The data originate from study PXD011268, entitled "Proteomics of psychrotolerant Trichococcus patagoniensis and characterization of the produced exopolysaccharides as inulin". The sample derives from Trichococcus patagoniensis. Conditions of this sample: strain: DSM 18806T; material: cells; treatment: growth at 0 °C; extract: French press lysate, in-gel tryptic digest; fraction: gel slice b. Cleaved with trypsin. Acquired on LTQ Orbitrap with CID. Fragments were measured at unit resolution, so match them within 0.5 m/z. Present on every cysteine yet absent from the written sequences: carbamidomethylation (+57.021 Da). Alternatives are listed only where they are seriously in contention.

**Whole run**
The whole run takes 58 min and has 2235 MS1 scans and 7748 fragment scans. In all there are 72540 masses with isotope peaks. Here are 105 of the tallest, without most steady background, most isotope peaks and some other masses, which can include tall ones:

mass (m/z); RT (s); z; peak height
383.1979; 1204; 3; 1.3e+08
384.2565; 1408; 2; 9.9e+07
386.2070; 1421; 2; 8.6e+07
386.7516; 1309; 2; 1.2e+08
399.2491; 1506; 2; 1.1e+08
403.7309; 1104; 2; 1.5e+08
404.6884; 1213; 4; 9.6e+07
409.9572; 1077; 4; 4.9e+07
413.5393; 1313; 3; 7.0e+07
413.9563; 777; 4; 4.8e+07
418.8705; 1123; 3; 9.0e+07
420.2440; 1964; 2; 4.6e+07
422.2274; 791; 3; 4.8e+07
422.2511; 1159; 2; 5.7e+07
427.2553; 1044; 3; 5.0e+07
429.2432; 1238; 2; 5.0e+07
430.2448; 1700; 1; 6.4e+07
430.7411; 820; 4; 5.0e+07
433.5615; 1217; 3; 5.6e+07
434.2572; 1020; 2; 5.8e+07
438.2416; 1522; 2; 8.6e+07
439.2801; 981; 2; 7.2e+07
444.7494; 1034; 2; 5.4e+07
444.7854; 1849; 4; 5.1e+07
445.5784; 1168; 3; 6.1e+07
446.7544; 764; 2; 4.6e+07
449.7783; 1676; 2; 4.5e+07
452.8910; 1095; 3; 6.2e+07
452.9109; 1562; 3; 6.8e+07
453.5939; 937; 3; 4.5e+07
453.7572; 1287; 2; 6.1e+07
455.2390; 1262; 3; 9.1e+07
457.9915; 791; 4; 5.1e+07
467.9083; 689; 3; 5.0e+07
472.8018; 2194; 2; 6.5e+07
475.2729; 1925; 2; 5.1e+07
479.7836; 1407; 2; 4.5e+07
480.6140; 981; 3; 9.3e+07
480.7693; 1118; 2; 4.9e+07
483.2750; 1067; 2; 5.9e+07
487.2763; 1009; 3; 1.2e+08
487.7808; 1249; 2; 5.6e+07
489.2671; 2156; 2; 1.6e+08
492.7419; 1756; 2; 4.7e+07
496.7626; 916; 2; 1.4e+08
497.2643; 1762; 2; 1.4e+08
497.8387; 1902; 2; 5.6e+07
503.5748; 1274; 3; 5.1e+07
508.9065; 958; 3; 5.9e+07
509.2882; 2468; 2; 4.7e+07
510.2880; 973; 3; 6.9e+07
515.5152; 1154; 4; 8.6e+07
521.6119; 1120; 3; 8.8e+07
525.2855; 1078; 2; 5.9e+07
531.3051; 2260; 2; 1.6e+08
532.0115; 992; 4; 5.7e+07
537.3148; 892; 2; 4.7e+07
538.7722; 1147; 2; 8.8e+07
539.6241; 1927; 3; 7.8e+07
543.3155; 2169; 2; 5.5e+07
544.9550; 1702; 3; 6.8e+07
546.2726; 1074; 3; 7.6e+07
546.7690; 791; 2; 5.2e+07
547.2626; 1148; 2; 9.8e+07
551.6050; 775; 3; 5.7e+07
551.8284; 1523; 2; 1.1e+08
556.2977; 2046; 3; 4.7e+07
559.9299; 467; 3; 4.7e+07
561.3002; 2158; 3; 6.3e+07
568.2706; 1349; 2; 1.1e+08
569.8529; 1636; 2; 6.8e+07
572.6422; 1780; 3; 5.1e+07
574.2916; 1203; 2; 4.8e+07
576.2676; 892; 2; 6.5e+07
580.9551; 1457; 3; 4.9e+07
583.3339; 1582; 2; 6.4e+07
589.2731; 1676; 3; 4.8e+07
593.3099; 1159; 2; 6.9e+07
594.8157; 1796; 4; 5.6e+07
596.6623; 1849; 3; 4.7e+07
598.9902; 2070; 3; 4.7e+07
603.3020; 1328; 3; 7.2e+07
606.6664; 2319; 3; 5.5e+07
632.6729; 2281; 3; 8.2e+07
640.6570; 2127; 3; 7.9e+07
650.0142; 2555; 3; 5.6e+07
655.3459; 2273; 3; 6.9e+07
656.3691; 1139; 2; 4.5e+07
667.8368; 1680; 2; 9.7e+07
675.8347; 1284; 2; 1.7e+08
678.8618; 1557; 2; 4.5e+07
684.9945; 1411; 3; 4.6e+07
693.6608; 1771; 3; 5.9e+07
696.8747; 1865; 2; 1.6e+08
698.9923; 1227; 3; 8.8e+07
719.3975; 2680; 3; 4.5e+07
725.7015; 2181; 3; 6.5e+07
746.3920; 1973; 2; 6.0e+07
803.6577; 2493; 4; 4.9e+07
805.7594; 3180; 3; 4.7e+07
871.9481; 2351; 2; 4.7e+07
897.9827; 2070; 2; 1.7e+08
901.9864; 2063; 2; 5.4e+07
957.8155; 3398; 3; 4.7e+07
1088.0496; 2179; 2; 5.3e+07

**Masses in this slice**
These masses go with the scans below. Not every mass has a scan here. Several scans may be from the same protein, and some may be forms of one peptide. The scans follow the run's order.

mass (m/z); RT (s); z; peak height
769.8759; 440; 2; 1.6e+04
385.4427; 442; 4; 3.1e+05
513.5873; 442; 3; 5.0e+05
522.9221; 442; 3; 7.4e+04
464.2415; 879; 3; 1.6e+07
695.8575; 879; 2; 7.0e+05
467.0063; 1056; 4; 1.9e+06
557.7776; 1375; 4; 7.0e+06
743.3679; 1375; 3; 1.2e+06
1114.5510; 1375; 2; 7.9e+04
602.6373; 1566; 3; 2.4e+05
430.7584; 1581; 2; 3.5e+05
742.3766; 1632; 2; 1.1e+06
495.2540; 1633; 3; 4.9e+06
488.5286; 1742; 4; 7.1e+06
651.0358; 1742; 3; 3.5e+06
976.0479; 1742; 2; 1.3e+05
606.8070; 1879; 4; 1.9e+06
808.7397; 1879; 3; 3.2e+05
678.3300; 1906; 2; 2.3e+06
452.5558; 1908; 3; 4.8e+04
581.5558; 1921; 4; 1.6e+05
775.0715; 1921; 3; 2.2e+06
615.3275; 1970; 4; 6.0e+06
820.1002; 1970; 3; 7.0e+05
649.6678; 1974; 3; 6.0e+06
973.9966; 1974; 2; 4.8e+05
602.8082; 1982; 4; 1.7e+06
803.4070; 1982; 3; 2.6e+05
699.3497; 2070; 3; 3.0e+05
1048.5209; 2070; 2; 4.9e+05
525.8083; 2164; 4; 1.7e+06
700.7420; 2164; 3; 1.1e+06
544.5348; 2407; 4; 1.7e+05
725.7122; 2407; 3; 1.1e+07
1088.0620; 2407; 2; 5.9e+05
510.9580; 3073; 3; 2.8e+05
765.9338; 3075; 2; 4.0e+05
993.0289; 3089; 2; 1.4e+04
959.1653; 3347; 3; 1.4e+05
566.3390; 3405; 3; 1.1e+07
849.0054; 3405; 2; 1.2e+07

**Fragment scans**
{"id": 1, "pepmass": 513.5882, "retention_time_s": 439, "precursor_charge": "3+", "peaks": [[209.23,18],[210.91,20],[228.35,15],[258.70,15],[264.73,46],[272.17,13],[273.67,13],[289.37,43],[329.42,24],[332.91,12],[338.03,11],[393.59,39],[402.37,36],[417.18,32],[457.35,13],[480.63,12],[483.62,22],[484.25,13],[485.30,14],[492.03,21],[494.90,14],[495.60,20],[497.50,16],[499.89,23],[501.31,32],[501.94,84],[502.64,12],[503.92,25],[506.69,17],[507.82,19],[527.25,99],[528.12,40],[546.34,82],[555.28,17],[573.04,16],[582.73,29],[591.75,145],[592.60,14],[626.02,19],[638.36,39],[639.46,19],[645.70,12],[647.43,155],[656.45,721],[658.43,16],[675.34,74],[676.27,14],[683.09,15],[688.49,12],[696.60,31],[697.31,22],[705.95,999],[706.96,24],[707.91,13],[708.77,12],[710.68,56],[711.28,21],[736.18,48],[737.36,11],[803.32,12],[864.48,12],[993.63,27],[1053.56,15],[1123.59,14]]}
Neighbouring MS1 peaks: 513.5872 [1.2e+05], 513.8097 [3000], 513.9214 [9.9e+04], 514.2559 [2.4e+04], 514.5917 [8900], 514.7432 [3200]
Ion assignments: 705.95 -> y11(2+); 656.45 -> y10(2+); 647.43 -> y10-H2O(2+); 591.75 -> y9(2+); 527.25 -> y8(2+); 546.34 -> y4; 675.34 -> y5; 736.18 -> b6; 289.37 -> y2; 402.37 -> y6(2+); 417.18 -> y3; 993.63 -> b8; 483.62 -> y7(2+); 676.27 -> y5 M+1; 737.36 -> b6 M+1
Suggested sequence: KVEESYQEEKNR (99%)
From: Septation ring formation regulator EzrA (ezrA, A0A2T5IR57)

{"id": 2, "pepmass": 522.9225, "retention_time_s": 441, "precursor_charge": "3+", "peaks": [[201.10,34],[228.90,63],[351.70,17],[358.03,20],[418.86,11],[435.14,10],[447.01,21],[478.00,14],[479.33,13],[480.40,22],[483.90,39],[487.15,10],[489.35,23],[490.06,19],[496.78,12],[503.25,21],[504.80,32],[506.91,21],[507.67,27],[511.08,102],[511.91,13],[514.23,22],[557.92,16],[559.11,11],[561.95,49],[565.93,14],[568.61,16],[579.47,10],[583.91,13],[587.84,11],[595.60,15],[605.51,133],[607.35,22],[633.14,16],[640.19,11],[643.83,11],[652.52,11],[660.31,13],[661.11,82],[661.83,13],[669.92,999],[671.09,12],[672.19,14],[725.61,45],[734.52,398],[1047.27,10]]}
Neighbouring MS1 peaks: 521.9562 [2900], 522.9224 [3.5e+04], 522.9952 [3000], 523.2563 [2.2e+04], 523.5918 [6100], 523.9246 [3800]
Ion assignments: 669.92 -> y10(2+); 734.52 -> y11(2+); 605.51 -> y9(2+); 661.11 -> y10-H2O(2+); 228.90 -> b2; 201.10 -> a2; 480.40 -> y7(2+); 447.01 -> y10(3+)
Suggested sequence: VEESYQEEKNRR (99%)
From: Septation ring formation regulator EzrA (ezrA, A0A2T5IR57)

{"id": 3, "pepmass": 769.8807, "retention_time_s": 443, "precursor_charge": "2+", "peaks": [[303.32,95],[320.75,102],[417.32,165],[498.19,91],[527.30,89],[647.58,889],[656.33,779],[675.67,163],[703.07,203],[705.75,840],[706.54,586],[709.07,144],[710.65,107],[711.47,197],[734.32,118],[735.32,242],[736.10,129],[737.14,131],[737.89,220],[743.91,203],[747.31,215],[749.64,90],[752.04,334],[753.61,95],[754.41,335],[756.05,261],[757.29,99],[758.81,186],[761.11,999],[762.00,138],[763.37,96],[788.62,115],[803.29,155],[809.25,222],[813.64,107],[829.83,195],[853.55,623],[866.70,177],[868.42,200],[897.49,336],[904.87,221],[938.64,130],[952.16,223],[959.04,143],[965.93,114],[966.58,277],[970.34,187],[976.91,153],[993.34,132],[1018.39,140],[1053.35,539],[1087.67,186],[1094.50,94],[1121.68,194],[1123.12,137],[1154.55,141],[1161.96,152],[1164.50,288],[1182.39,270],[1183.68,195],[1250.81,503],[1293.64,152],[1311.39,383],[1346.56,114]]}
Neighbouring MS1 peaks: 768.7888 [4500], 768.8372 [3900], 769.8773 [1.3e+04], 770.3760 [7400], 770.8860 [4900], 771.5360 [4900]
Same neutral mass as scan 1, in a different charge state and at about the same time. Recurring here: scan 1's b8, y3, y8(2+), y10(2+) and y11(2+).
Ion assignments: 761.11 -> parent-H2O(2+); 705.75 -> y11(2+); 656.33 -> y10(2+); 1053.35 -> y8; 1311.39 -> y10; 1164.50 -> y9-H2O; 966.58 -> y7; 1182.39 -> y9; 417.32 -> y3; 803.29 -> y6; 993.34 -> b8; 1346.56 -> b11-H2O; 527.30 -> y8(2+)
Suggested sequence: KVEESYQEEKNR (99%)
From: Septation ring formation regulator EzrA (ezrA, A0A2T5IR57)

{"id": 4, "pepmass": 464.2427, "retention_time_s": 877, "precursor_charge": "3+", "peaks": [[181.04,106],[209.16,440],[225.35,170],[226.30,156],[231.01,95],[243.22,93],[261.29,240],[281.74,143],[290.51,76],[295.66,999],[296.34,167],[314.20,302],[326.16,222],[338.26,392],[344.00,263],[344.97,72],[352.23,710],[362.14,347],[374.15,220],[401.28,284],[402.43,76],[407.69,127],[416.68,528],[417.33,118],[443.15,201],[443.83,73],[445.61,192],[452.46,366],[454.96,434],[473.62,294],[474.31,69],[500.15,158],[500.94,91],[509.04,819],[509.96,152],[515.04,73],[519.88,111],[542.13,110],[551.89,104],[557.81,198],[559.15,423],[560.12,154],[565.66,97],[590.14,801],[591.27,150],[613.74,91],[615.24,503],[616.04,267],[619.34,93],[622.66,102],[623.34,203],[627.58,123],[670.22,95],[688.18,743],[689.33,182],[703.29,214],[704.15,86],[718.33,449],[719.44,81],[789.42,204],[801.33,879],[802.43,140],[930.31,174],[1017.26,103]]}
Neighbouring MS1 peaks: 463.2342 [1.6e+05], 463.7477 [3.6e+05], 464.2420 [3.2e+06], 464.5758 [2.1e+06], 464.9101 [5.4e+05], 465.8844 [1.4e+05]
Ion assignments: 295.66 -> b5(2+); 801.33 -> y7; 509.04 -> b9(2+); 590.14 -> b5; 688.18 -> y6; 352.23 -> b6(2+); 416.68 -> b7(2+); 559.15 -> y5; 362.14 -> b3; 473.62 -> b8(2+); 401.28 -> y7(2+); 261.29 -> y2; 374.15 -> y3; 703.29 -> b6; 443.15 -> b4-H2O; 689.33 -> y6 M+1; 930.31 -> y8; 500.15 -> b9-H2O(2+); 560.12 -> y5 M+1; 591.27 -> b5 M+1; 802.43 -> y7 M+1; 407.69 -> b7-H2O(2+); 627.58 -> y11(2+); 542.13 -> y5-NH3; 1017.26 -> b9; 622.66 -> b11(2+); 565.66 -> b10(2+); 231.01 -> b4(2+); 613.74 -> b11-H2O(2+); 704.15 -> b6 M+1; 515.04 -> y9(2+)
Suggested sequence: HSHVEIENAINK (99%)
From: Septation ring formation regulator EzrA (ezrA, A0A2T5IR57)

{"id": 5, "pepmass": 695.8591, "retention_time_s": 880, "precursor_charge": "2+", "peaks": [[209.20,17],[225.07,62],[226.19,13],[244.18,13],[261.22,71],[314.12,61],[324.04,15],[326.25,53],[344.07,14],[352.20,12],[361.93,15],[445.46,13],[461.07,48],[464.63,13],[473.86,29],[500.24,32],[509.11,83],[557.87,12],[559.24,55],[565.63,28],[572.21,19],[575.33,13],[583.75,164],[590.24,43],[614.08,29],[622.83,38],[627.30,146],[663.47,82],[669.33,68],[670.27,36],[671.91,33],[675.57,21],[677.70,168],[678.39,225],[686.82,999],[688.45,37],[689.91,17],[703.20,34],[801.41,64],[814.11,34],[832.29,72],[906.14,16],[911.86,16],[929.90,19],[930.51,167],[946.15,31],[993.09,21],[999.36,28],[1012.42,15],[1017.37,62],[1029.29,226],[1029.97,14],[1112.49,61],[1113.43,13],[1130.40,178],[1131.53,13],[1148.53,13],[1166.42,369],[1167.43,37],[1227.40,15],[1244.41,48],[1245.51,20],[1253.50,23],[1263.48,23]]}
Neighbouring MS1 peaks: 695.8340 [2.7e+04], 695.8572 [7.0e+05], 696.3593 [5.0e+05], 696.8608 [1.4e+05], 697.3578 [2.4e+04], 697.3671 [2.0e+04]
The same neutral mass as scan 4, at another charge and at about the same time. Shared peaks include that scan's b9, b9(2+), y2, y5, y6, y7, y8 and y11(2+).
Ion assignments: 686.82 -> parent-H2O(2+); 1166.42 -> y10; 1029.29 -> y9; 1130.40 -> b10; 930.51 -> y8; 583.75 -> y10(2+); 627.30 -> y11(2+); 509.11 -> b9(2+); 832.29 -> b7; 261.22 -> y2; 801.41 -> y7; 1017.37 -> b9; 225.07 -> b2; 1112.49 -> b10-H2O; 559.24 -> y5; 1244.41 -> b11; 461.07 -> b4; 590.24 -> b5; 1167.43 -> y10 M+1; 688.45 -> y6; 703.20 -> b6; 946.15 -> b8; 999.36 -> b9-H2O; 1253.50 -> y11; 1245.51 -> b11 M+1; 1131.53 -> b10 M+1
Suggested sequence: HSHVEIENAINK (99%)
From: Septation ring formation regulator EzrA (ezrA, A0A2T5IR57)

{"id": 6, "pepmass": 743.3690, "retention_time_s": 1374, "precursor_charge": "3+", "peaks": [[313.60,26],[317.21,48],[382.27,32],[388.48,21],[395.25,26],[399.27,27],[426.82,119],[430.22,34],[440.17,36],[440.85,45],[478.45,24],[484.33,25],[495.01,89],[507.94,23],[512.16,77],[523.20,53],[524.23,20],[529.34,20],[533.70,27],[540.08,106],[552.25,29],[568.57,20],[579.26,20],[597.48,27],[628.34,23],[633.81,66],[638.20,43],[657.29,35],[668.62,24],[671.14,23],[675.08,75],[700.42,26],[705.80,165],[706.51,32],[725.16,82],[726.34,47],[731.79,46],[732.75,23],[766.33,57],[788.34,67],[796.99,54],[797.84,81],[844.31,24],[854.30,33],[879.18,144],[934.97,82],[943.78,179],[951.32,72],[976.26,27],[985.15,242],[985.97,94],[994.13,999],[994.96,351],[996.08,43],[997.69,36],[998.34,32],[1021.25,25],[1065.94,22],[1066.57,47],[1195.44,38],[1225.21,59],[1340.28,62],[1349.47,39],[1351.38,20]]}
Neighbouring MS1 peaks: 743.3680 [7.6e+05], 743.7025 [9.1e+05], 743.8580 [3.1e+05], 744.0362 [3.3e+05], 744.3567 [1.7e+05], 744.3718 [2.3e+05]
Ion assignments: 994.13 -> y16(2+); 985.15 -> y16-H2O(2+); 943.78 -> y15(2+); 705.80 -> y17(3+); 879.18 -> y14(2+) or y7; 797.84 -> y13(2+); 766.33 -> y6; 523.20 -> y4; 731.79 -> b12(2+); 638.20 -> y5; 1349.47 -> b11; 524.23 -> y4 M+1
Suggested sequence: IKTEYEEQVNDLKDGYQR (99%)
From: Septation ring formation regulator EzrA (ezrA, A0A2T5IR57)

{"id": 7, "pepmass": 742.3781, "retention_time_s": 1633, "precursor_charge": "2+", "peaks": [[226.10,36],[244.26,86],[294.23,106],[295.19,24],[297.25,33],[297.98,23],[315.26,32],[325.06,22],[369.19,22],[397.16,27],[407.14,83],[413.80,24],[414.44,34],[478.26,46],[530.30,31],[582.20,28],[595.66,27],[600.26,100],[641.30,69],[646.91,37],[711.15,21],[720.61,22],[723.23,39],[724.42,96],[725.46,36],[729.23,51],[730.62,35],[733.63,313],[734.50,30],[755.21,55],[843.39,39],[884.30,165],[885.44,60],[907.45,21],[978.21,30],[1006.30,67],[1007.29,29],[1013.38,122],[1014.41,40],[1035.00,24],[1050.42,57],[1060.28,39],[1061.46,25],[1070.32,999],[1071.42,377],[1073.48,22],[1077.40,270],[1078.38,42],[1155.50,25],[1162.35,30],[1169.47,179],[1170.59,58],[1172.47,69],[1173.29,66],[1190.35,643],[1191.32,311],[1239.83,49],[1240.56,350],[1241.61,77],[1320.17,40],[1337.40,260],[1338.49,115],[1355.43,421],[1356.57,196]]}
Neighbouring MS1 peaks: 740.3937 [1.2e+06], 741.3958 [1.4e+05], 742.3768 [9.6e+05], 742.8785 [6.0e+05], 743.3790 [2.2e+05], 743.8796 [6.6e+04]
Ion assignments: 1070.32 -> y9; 1190.35 -> b11; 1355.43 -> y12; 1071.42 -> y9 M+1; 1240.56 -> y11; 733.63 -> parent-H2O(2+); 1191.32 -> b11 M+1; 1077.40 -> b10; 1337.40 -> b12; 1356.57 -> y12 M+1; 1169.47 -> y10; 884.30 -> y7; 1013.38 -> y8; 294.23 -> y2; 600.26 -> b6; 407.14 -> y3; 1241.61 -> y11 M+1; 1172.47 -> b11-H2O; 641.30 -> y5; 1006.30 -> b9; 885.44 -> y7 M+1; 1170.59 -> y10 M+1; 755.21 -> y6; 729.23 -> b7; 478.26 -> y4; 1078.38 -> b10 M+1; 1014.41 -> y8 M+1; 843.39 -> b8; 1060.28 -> b10-NH3; 226.10 -> b2-H2O; 1007.29 -> b9 M+1; 582.20 -> b6-H2O; 397.16 -> b4-NH3; 1061.46 -> b10-NH3 M+1; 297.98 -> b3-NH3; 711.15 -> b7-H2O
Suggested sequence: KDAVGEENYAIFK (99%)
From: Lysine--tRNA ligase (lysS, A0A2T5IPC8)

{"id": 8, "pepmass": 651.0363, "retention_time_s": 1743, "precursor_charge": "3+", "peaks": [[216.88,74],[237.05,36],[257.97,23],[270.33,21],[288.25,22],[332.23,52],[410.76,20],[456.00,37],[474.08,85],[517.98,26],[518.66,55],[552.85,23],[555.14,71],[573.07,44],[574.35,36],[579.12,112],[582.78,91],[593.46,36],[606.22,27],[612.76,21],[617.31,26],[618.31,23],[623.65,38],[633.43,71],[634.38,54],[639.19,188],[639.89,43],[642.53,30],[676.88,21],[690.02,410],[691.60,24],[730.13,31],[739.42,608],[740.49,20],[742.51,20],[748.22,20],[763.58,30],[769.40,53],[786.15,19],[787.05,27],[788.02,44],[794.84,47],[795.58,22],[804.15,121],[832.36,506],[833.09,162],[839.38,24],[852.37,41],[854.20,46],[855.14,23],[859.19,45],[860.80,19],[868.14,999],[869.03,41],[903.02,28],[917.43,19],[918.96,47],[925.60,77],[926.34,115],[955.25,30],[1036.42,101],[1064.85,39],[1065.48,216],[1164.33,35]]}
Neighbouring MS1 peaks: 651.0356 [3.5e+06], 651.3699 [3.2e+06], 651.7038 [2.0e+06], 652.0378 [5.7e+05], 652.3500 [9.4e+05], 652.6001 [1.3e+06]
Ion assignments: 868.14 -> y16(2+); 739.42 -> y13(2+); 832.36 -> y15(2+); 690.02 -> y12(2+); 639.19 -> y11(2+); 804.15 -> y14(2+); 579.12 -> y16(3+) or y5-H2O; 1036.42 -> y9; 582.78 -> y10(2+); 474.08 -> b5; 925.60 -> y17(2+); 216.88 -> b2; 518.66 -> y9(2+); 573.07 -> b6; 852.37 -> b16(2+); 456.00 -> b5-H2O; 903.02 -> b17(2+)
Suggested sequence: TDAGEVTIKPTQLVHLTK (99%)
From: Lysine--tRNA ligase (lysS, A0A2T5IPC8)

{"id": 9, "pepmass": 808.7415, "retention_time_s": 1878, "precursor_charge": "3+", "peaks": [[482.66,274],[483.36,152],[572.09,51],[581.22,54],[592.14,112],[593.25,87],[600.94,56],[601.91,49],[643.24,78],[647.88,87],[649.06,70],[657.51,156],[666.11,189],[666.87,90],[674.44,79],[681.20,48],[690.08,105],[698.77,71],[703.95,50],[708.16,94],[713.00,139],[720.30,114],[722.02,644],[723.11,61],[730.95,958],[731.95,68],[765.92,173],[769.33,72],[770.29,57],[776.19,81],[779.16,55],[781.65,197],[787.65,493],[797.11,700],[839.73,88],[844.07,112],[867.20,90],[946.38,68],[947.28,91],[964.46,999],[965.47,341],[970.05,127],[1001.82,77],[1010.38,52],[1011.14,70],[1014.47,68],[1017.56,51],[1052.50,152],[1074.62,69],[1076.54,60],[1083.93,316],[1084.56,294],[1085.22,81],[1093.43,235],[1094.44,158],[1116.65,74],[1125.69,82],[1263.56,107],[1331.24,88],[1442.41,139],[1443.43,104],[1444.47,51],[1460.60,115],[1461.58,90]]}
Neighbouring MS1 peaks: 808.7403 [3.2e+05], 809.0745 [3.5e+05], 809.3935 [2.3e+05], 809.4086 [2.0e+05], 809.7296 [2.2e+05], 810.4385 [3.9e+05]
Ion assignments: 964.46 -> y8; 730.95 -> b12(2+); 722.02 -> b12-H2O(2+); 965.47 -> y8 M+1; 1083.93 -> y18(2+); 482.66 -> y8(2+); 1093.43 -> y9; 666.11 -> b11(2+); 765.92 -> y19(3+); 1094.44 -> y9 M+1; 1460.60 -> b12; 720.30 -> y6; 844.07 -> b14-H2O(2+); 1263.56 -> y11; 1461.58 -> b12 M+1; 839.73 -> y14(2+); 1125.69 -> b19(2+); 1116.65 -> b19-H2O(2+); 1014.47 -> b8-H2O; 779.16 -> b13(2+); 581.22 -> b9(2+); 1010.38 -> y17(2+)
Suggested sequence: EKM[Oxidation]QTLREEGIEPFQNGFVR (99%)
From: Lysine--tRNA ligase (lysS, A0A2T5IPC8)

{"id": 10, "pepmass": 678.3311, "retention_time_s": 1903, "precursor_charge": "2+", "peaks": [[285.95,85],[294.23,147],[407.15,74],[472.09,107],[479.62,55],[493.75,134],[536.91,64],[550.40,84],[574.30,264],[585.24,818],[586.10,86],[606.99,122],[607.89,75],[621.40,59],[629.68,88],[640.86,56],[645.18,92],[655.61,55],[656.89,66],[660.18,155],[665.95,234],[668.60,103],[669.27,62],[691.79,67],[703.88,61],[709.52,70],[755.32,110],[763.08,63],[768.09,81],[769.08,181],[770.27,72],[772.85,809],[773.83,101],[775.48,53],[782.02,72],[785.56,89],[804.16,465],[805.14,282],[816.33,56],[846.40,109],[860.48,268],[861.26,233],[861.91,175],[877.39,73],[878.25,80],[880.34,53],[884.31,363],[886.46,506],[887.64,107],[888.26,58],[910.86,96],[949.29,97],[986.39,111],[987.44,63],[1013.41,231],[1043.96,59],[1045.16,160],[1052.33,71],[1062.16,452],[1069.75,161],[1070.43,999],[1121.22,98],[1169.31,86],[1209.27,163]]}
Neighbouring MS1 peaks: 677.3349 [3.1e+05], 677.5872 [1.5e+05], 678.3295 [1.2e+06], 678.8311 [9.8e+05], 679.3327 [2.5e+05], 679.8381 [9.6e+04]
Against scan 7, this peptide measures about 128.09 Da lighter. The peaks in common include that scan's y2, y3, y6, y7, y8, y9 and y10. Moved by the same mass: scan 7's b6 to 472.09 (b5 here), b9 to 878.25 (b8 here), b10 to 949.29 (b9 here), b11 to 1062.16 (b10 here), b12 to 1209.27 (b11 here).
Ion assignments: 1070.43 -> y9; 585.24 -> y10(2+); 1062.16 -> b10; 884.31 -> y7; 1013.41 -> y8; 1209.27 -> b11; 294.23 -> y2; 755.32 -> y6; 472.09 -> b5; 949.29 -> b9; 1169.31 -> y10; 285.95 -> b3; 878.25 -> b8; 407.15 -> y3; 1052.33 -> y9-H2O; 669.27 -> parent-H2O(2+)
Suggested sequence: DAVGEENYAIFK (99%)
From: Lysine--tRNA ligase (lysS, A0A2T5IPC8)

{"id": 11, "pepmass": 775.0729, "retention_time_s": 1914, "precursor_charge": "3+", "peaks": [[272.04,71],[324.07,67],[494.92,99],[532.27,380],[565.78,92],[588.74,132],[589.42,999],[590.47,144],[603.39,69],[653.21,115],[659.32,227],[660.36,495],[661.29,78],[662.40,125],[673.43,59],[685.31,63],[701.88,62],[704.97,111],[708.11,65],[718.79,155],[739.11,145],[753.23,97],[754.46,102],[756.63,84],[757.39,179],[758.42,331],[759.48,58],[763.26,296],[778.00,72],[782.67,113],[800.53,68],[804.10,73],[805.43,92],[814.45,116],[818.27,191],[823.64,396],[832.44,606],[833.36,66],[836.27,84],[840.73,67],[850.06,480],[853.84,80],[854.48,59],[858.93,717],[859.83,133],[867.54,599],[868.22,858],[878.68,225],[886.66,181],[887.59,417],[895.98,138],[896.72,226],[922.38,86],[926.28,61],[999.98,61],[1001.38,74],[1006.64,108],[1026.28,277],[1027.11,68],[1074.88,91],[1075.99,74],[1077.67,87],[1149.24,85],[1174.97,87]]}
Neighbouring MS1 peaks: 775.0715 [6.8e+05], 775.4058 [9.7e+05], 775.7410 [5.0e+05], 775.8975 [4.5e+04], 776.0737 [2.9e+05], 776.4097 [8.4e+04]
Ion assignments: 589.42 -> y5; 868.22 -> b17(2+); 858.93 -> b17-H2O(2+); 832.44 -> b16(2+); 660.36 -> y6; 887.59 -> y8 or b18-H2O(2+); 823.64 -> b16-H2O(2+); 532.27 -> y4; 758.42 -> b8; 659.32 -> b7; 896.72 -> b18(2+); 718.79 -> b14(2+); 590.47 -> y5 M+1; 662.40 -> b13(2+); 661.29 -> y6 M+1; 272.04 -> y2; 701.88 -> y13(2+); 759.48 -> b8 M+1
Suggested sequence: VKGSSTVVYDGTEINLAGPYPR (99%)
From: Lysine--tRNA ligase (lysS, A0A2T5IPC8)

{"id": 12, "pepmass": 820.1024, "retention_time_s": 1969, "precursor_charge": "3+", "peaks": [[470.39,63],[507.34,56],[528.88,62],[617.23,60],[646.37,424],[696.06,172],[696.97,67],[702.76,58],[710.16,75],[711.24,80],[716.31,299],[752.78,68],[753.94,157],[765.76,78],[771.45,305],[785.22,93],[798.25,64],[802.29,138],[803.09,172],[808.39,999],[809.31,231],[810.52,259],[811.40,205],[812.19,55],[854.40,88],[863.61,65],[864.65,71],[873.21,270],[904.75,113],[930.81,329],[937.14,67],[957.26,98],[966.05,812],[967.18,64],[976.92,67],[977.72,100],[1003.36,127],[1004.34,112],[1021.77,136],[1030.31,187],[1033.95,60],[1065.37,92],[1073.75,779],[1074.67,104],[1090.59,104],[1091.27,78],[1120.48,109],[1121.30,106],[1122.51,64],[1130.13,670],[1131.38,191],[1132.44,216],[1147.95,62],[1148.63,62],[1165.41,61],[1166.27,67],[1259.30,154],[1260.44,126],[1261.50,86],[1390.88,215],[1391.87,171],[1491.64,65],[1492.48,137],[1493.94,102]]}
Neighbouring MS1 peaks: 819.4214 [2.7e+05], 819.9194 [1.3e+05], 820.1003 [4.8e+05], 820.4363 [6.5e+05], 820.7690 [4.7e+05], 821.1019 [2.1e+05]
Ion assignments: 966.05 -> y17(2+); 1073.75 -> y19(2+); 1130.13 -> y20(2+); 930.81 -> y16(2+); 771.45 -> b14(2+) or b21(3+); 716.31 -> y6; 873.21 -> y15(2+); 1390.88 -> y12; 1030.31 -> y18(2+); 696.06 -> y12(2+); 1391.87 -> y12 M+1; 753.94 -> y20(3+); 1090.59 -> b20-H2O(2+); 976.92 -> b18-H2O(2+); 617.23 -> y5
Suggested sequence: QAISQADQLIDETKNSVEKVNK (99%)
From: Septation ring formation regulator EzrA (ezrA, A0A2T5IR57)

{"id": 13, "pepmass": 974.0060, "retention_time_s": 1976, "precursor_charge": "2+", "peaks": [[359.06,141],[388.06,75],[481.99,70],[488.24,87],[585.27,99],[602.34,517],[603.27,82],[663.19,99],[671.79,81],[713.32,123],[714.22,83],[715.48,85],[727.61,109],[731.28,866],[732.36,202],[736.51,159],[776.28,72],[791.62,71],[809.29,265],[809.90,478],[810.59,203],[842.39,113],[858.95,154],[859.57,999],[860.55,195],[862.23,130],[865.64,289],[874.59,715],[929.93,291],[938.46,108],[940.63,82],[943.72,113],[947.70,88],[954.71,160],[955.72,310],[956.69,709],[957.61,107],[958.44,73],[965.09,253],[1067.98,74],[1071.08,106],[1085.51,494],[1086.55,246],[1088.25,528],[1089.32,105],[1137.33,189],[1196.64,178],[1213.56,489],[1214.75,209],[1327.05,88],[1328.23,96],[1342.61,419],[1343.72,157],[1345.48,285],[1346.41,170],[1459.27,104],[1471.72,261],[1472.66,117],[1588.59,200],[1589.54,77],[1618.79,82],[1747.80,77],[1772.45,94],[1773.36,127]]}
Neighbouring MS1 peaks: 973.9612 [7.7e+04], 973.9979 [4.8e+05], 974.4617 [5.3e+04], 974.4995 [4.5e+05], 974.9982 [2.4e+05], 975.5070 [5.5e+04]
Ion assignments: 859.57 -> y7; 731.28 -> y6; 874.59 -> y14(2+); 1088.25 -> b9; 602.34 -> y5; 1085.51 -> y9; 1213.56 -> y10; 809.90 -> y13(2+); 1342.61 -> y11; 1345.48 -> b11; 1471.72 -> y12; 965.09 -> parent-H2O(2+); 1086.55 -> y9 M+1; 1214.75 -> y10 M+1; 732.36 -> y6 M+1; 1588.59 -> b13; 860.55 -> y7 M+1; 1196.64 -> y10-NH3; 1346.41 -> b11 M+1; 736.51 -> y12(2+); 1343.72 -> y11 M+1; 359.06 -> y3; 862.23 -> b7; 713.32 -> y6-H2O; 1472.66 -> y12 M+1; 842.39 -> y7-NH3; 938.46 -> y15(2+); 1089.32 -> b9 M+1; 585.27 -> y5-NH3; 488.24 -> y4; 603.27 -> y5 M+1; 1618.79 -> y13; 671.79 -> y11(2+); 1747.80 -> y14; 1589.54 -> b13 M+1
Suggested sequence: AQEFEEQLLKENEALR (99%)
From: Septation ring formation regulator EzrA (ezrA, A0A2T5IR57)

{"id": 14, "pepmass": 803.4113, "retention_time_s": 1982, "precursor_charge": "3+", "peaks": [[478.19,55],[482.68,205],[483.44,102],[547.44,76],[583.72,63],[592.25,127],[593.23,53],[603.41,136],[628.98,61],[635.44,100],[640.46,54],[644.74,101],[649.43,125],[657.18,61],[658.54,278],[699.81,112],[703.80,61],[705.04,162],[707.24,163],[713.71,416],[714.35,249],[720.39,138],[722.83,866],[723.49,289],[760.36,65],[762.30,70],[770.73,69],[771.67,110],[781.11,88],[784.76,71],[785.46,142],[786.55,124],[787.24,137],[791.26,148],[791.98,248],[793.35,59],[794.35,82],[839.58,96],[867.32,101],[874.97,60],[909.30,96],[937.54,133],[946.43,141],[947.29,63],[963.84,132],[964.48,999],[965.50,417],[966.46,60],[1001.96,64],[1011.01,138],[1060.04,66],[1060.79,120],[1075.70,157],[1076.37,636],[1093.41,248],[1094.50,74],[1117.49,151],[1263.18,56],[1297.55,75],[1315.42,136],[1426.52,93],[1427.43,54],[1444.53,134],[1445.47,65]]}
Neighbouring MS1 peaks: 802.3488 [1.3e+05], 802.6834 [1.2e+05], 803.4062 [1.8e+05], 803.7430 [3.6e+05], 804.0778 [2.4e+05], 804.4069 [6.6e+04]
Against scan 9, this peptide measures about 15.99 Da lighter. Recurring here: scan 9's y6, y8, y9 and y14(2+). Moved by the same mass, divided by the ion's charge: that scan's b11(2+) to 658.54, b12 to 1444.53, b12(2+) to 722.83, y18(2+) to 1076.37, y19(3+) to 760.36.
Ion assignments: 964.48 -> y8; 722.83 -> b12(2+); 1076.37 -> y18(2+); 965.50 -> y8 M+1; 713.71 -> b12-H2O(2+); 658.54 -> b11(2+); 1093.41 -> y9; 1117.49 -> b19(2+) or a9; 946.43 -> y16(2+) or y8-H2O; 1011.01 -> y17(2+); 720.39 -> y6; 1315.42 -> b11; 1444.53 -> b12; 937.54 -> y16-H2O(2+); 592.25 -> y5; 649.43 -> b11-H2O(2+); 771.67 -> b13(2+); 867.32 -> y7; 909.30 -> b15(2+); 839.58 -> y14(2+); 1426.52 -> b12-H2O; 547.44 -> y9(2+); 1297.55 -> b11-H2O; 1094.50 -> y9 M+1; 762.30 -> b13-H2O(2+); 1445.47 -> b12 M+1; 760.36 -> y19(3+); 478.19 -> y4; 1427.43 -> b12-H2O M+1; 593.23 -> y5 M+1
Suggested sequence: EKMQTLREEGIEPFQNGFVR (99%)
From: Lysine--tRNA ligase (lysS, A0A2T5IPC8)

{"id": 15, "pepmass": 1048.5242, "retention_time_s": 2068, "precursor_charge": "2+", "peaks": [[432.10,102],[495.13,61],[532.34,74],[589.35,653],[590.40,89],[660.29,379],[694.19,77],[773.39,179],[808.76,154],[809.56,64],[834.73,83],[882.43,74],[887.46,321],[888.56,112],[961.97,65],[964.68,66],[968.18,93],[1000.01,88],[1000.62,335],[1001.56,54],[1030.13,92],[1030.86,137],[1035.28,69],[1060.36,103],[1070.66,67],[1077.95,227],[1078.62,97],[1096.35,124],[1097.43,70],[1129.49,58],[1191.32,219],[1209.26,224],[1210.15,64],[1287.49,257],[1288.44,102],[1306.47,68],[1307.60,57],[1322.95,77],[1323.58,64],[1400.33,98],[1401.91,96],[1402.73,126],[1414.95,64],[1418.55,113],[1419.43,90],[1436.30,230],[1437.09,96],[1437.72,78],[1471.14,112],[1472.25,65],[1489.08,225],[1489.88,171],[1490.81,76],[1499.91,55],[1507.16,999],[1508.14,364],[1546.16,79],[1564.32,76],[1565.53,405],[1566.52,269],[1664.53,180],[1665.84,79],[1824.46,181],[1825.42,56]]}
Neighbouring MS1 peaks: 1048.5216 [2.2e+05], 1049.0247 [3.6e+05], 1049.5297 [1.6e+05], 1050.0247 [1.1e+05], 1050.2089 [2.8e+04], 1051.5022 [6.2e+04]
Against scan 11, this peptide measures about 227.16 Da lighter. The peaks in common include scan 11's y4, y5 and y6. Moved by the same mass: that scan's b7 to 432.10 (b5 here).
Ion assignments: 589.35 -> y5; 1565.53 -> y14; 660.29 -> y6; 1000.62 -> y9; 887.46 -> y8; 1566.52 -> y14 M+1; 1287.49 -> y12; 1209.26 -> b12; 1191.32 -> b12-H2O; 1664.53 -> y15; 773.39 -> y7; 1402.73 -> y13; 1096.35 -> b11; 1418.55 -> b14-H2O; 888.56 -> y8 M+1; 1288.44 -> y12 M+1; 432.10 -> b5; 1419.43 -> b14-H2O M+1; 590.40 -> y5 M+1; 694.19 -> b7; 882.43 -> y16(2+); 532.34 -> y4; 1097.43 -> b11 M+1; 1306.47 -> b13-NH3; 1210.15 -> b12 M+1; 1323.58 -> b13; 1129.49 -> y10; 1307.60 -> b13-NH3 M+1; 1001.56 -> y9 M+1
Suggested sequence: GSSTVVYDGTEINLAGPYPR (99%)
From: Lysine--tRNA ligase (lysS, A0A2T5IPC8)

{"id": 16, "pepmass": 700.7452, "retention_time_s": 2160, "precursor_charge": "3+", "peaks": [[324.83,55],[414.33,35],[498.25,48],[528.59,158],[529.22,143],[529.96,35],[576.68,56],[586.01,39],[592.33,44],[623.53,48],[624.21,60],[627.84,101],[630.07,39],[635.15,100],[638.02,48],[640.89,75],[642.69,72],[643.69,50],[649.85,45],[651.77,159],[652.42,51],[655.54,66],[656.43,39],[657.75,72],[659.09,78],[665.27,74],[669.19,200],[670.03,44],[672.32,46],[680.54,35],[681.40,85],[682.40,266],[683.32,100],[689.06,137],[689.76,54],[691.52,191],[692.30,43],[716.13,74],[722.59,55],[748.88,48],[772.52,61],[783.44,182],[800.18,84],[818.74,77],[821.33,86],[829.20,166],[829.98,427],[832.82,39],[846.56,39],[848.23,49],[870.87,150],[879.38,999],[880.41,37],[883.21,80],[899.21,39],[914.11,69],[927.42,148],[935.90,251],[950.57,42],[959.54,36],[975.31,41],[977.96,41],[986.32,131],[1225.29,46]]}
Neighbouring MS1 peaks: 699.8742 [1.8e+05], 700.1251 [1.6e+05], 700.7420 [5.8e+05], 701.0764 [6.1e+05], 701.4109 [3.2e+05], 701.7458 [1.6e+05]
Ion assignments: 879.38 -> y15(2+); 829.98 -> y14(2+); 935.90 -> y16(2+); 669.19 -> y6; 783.44 -> y7; 651.77 -> y11(2+); 927.42 -> b9; 529.22 -> a6; 986.32 -> y17(2+); 800.18 -> b15(2+); 772.52 -> y13(2+); 670.03 -> y6 M+1
Suggested sequence: GATIVDLEKYNLNPALIKK (99%)
From: Arginine--tRNA ligase (argS, A0A2T5IM40)

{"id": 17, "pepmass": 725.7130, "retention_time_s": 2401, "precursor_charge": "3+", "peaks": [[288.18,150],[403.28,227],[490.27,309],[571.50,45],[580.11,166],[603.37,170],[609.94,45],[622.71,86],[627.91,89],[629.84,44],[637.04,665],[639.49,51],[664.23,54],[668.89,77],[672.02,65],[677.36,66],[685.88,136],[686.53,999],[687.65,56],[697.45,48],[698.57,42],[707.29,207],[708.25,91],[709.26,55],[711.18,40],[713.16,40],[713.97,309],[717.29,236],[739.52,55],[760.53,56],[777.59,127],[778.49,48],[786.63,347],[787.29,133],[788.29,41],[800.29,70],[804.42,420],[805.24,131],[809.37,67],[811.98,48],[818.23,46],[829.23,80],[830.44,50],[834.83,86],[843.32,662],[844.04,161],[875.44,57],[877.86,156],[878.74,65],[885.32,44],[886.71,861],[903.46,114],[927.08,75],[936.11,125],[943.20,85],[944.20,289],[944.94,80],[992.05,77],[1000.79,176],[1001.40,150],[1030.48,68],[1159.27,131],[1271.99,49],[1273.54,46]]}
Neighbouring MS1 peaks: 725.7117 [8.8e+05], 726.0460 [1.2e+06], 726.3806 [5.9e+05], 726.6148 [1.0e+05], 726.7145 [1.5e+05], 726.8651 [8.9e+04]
Ion assignments: 686.53 -> b12(2+); 886.71 -> b16(2+); 637.04 -> b11(2+); 843.32 -> b15(2+); 804.42 -> y7; 786.63 -> b14(2+); 490.27 -> y4; 717.29 -> y6; 403.28 -> y3; 603.37 -> y5; 580.11 -> b10(2+); 877.86 -> b16-H2O(2+); 288.18 -> y2; 1001.40 -> b18(2+); 805.24 -> y7 M+1; 903.46 -> y8; 627.91 -> b11-H2O(2+); 944.94 -> b17(2+); 992.05 -> b18-H2O(2+); 1030.48 -> b9; 809.37 -> y14(2+); 677.36 -> b12-H2O(2+)
Suggested sequence: LSEIDKEQSELVSNLSDLR (99%)
From: Septation ring formation regulator EzrA (ezrA, A0A2T5IR57)

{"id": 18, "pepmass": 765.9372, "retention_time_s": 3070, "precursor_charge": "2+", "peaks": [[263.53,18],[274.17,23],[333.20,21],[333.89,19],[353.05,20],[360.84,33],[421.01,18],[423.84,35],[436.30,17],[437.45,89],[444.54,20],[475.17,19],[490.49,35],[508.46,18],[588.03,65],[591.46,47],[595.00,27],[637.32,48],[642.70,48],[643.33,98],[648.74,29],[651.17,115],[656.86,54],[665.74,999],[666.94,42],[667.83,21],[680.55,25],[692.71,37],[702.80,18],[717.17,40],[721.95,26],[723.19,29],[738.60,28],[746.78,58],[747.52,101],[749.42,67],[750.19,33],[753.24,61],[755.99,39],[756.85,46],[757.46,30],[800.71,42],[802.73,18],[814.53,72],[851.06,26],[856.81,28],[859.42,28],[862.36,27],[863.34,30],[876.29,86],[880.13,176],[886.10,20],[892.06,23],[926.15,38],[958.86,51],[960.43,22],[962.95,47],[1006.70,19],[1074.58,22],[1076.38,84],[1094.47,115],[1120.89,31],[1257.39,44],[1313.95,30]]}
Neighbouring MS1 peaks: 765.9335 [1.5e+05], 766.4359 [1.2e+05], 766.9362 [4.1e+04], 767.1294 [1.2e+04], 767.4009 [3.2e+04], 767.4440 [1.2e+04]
Ion assignments: 665.74 -> y11(2+); 880.13 -> b8; 651.17 -> y5; 1094.47 -> b10; 1076.38 -> b10-H2O; 756.85 -> parent-H2O(2+); 1257.39 -> b11; 863.34 -> b8-NH3; 859.42 -> y7-H2O; 862.36 -> b8-H2O; 274.17 -> y2
Suggested sequence: AEPINELLTLYVR (99%)
From: Arginine--tRNA ligase (argS, A0A2T5IM40)

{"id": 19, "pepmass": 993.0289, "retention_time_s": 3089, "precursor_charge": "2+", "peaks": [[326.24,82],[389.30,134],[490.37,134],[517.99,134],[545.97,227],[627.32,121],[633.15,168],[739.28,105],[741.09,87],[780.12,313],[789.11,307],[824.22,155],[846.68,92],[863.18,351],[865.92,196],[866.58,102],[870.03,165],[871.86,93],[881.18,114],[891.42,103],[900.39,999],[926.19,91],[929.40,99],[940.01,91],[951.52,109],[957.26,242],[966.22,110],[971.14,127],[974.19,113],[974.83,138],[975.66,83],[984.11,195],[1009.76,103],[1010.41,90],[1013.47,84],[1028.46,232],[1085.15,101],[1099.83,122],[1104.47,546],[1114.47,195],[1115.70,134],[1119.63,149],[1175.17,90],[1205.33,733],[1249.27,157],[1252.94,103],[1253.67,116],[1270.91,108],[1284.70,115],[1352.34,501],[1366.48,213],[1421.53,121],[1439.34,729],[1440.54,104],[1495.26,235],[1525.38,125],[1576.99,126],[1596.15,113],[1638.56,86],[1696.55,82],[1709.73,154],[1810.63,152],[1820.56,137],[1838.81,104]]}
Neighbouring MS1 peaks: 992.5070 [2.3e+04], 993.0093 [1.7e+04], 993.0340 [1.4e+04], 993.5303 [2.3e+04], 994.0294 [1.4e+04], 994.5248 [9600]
Ion assignments: 900.39 -> y8; 1205.33 -> y11; 1439.34 -> y13; 1104.47 -> y10; 1352.34 -> y12; 863.18 -> b8-H2O; 780.12 -> b7; 789.11 -> y14(2+); 957.26 -> y9; 1028.46 -> b9; 545.97 -> b5; 1366.48 -> b13; 984.11 -> parent-H2O(2+); 633.15 -> b6; 824.22 -> y15(2+); 1709.73 -> b16; 1820.56 -> b17-H2O; 517.99 -> a5; 1421.53 -> y13-H2O; 627.32 -> b12(2+); 881.18 -> b8; 1838.81 -> b17; 1440.54 -> y13 M+1; 1085.15 -> b10; 1010.41 -> b9-H2O
Suggested sequence: [Gln->pyro-Glu]-QLLAHSFTFGPAIETLEK (99%)
From: Septation ring formation regulator EzrA (ezrA, A0A2T5IR57)

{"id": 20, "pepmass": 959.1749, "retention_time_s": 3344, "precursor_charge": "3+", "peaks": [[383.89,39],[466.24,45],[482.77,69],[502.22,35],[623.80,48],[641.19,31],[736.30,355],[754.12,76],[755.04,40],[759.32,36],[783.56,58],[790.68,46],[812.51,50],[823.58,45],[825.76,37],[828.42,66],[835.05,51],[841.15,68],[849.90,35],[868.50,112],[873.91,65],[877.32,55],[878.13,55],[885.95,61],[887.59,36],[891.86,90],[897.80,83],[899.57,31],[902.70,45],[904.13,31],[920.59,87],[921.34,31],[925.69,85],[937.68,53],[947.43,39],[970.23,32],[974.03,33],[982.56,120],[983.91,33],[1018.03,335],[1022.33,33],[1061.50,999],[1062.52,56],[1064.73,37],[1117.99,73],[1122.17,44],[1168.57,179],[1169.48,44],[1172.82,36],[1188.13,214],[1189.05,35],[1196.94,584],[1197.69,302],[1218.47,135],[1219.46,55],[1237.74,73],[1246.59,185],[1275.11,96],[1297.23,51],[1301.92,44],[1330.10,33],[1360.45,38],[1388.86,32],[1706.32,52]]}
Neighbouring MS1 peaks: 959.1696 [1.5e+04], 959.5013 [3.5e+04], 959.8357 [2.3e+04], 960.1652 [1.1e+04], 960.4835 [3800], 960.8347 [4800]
Ion assignments: 1018.03 -> y18-H2O(2+); 868.50 -> y15-H2O(2+); 937.68 -> b17(2+); 823.58 -> b8; 383.89 -> b7(2+); 1388.86 -> y25(2+)
Suggested sequence: VSHIVVMGIGEPFDNYDNVIAFLNIV (45%); else something else (55%)
From: Probable dual-specificity RNA methyltransferase RlmN (rlmN, A0A2T5IPN4), if the peptide is right

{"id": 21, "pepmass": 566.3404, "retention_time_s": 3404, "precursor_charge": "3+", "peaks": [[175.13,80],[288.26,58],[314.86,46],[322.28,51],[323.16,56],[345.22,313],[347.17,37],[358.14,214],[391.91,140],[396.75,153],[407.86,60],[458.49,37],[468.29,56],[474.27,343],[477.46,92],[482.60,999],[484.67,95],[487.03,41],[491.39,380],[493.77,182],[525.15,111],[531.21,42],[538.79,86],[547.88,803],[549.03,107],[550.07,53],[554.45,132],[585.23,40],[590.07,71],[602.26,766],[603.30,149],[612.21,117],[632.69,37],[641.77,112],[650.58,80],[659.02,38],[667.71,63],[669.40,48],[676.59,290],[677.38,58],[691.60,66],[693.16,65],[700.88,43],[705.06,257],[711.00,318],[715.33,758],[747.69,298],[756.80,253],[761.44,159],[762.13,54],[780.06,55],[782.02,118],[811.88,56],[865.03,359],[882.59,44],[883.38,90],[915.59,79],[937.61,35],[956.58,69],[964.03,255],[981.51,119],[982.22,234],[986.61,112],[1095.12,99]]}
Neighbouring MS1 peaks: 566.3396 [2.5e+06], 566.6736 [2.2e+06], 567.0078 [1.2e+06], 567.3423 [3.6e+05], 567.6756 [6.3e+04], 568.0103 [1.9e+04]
Ion assignments: 482.60 -> b10-H2O(2+); 602.26 -> y5; 715.33 -> y6; 491.39 -> b10(2+); 474.27 -> y4; 345.22 -> y3; 676.59 -> b13(2+); 756.80 -> y14(2+); 358.14 -> y6(2+); 493.77 -> y9(2+); 603.30 -> y5 M+1; 391.91 -> b8(2+); 612.21 -> b6 or b12(2+); 641.77 -> y12-H2O(2+); 986.61 -> y9; 525.15 -> b5; 484.67 -> y9-H2O(2+); 883.38 -> b9; 650.58 -> y12(2+); 175.13 -> y1; 915.59 -> y8; 407.86 -> y7(2+); 288.26 -> y2; 762.13 -> b15(2+); 585.23 -> y5-NH3; 458.49 -> y8(2+)
Suggested sequence: LALVQSVATVLQEGLR (99%)
From: Arginine--tRNA ligase (argS, A0A2T5IM40)

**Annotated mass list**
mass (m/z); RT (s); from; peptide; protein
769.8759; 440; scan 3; KVEESYQEEKNR; ezrA
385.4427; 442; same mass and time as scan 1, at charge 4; KVEESYQEEKNR; ezrA
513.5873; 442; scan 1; KVEESYQEEKNR; ezrA
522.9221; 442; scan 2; VEESYQEEKNRR; ezrA
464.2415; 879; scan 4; HSHVEIENAINK; ezrA
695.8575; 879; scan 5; HSHVEIENAINK; ezrA
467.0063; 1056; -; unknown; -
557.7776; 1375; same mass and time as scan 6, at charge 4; IKTEYEEQVNDLKDGYQR; ezrA
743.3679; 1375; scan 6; IKTEYEEQVNDLKDGYQR; ezrA
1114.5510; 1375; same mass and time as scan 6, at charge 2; IKTEYEEQVNDLKDGYQR; ezrA
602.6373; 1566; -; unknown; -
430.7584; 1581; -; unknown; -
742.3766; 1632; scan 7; KDAVGEENYAIFK; lysS
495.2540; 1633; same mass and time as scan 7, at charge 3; KDAVGEENYAIFK; lysS
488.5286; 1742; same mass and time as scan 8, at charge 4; TDAGEVTIKPTQLVHLTK; lysS
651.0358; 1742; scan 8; TDAGEVTIKPTQLVHLTK; lysS
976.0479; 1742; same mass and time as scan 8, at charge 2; TDAGEVTIKPTQLVHLTK; lysS
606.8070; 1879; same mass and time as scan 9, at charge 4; EKM[Oxidation]QTLREEGIEPFQNGFVR; lysS
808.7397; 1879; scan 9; EKM[Oxidation]QTLREEGIEPFQNGFVR; lysS
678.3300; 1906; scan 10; DAVGEENYAIFK; lysS
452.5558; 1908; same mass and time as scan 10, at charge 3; DAVGEENYAIFK; lysS
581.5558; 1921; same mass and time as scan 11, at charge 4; VKGSSTVVYDGTEINLAGPYPR; lysS
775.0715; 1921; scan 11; VKGSSTVVYDGTEINLAGPYPR; lysS
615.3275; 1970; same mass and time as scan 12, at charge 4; QAISQADQLIDETKNSVEKVNK; ezrA
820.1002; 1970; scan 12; QAISQADQLIDETKNSVEKVNK; ezrA
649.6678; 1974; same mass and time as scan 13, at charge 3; AQEFEEQLLKENEALR; ezrA
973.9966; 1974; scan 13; AQEFEEQLLKENEALR; ezrA
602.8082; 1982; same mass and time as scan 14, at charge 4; EKMQTLREEGIEPFQNGFVR; lysS
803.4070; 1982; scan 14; EKMQTLREEGIEPFQNGFVR; lysS
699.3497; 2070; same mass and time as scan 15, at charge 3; GSSTVVYDGTEINLAGPYPR; lysS
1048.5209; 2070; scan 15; GSSTVVYDGTEINLAGPYPR; lysS
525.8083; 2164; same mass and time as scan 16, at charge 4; GATIVDLEKYNLNPALIKK; argS
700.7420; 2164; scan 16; GATIVDLEKYNLNPALIKK; argS
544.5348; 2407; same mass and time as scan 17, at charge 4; LSEIDKEQSELVSNLSDLR; ezrA
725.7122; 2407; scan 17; LSEIDKEQSELVSNLSDLR; ezrA
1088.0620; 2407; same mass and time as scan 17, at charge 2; LSEIDKEQSELVSNLSDLR; ezrA
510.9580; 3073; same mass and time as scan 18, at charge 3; AEPINELLTLYVR; argS
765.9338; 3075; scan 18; AEPINELLTLYVR; argS
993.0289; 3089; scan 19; [Gln->pyro-Glu]-QLLAHSFTFGPAIETLEK; ezrA
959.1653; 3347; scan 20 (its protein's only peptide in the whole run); VSHIVVMGIGEPFDNYDNVIAFLNIV (only a guess); rlmN, if the peptide is right (rests on one peptide)
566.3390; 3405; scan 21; LALVQSVATVLQEGLR; argS
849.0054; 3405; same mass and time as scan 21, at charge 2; LALVQSVATVLQEGLR; argS

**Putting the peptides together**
- Scans 1, 2, 3, 4, 5, 6, 12, 13, 17 and 19: 8 peptides of Septation ring formation regulator EzrA (ezrA, A0A2T5IR57). These scans cover residues 106-127, 156-173, 225-242, 351-366, 393-411, 515-526 and 558-570 of its 572 residues.
- Scans 7, 8, 9, 10, 11, 14 and 15: 6 peptides of Lysine--tRNA ligase (lysS, A0A2T5IPC8). These scans cover residues 19-38, 98-110, 127-144 and 301-322 of its 501 residues.
- Scans 16, 18 and 21: 3 peptides of Arginine--tRNA ligase (argS, A0A2T5IM40). These scans cover residues 184-196, 282-300 and 540-555 of its 565 residues.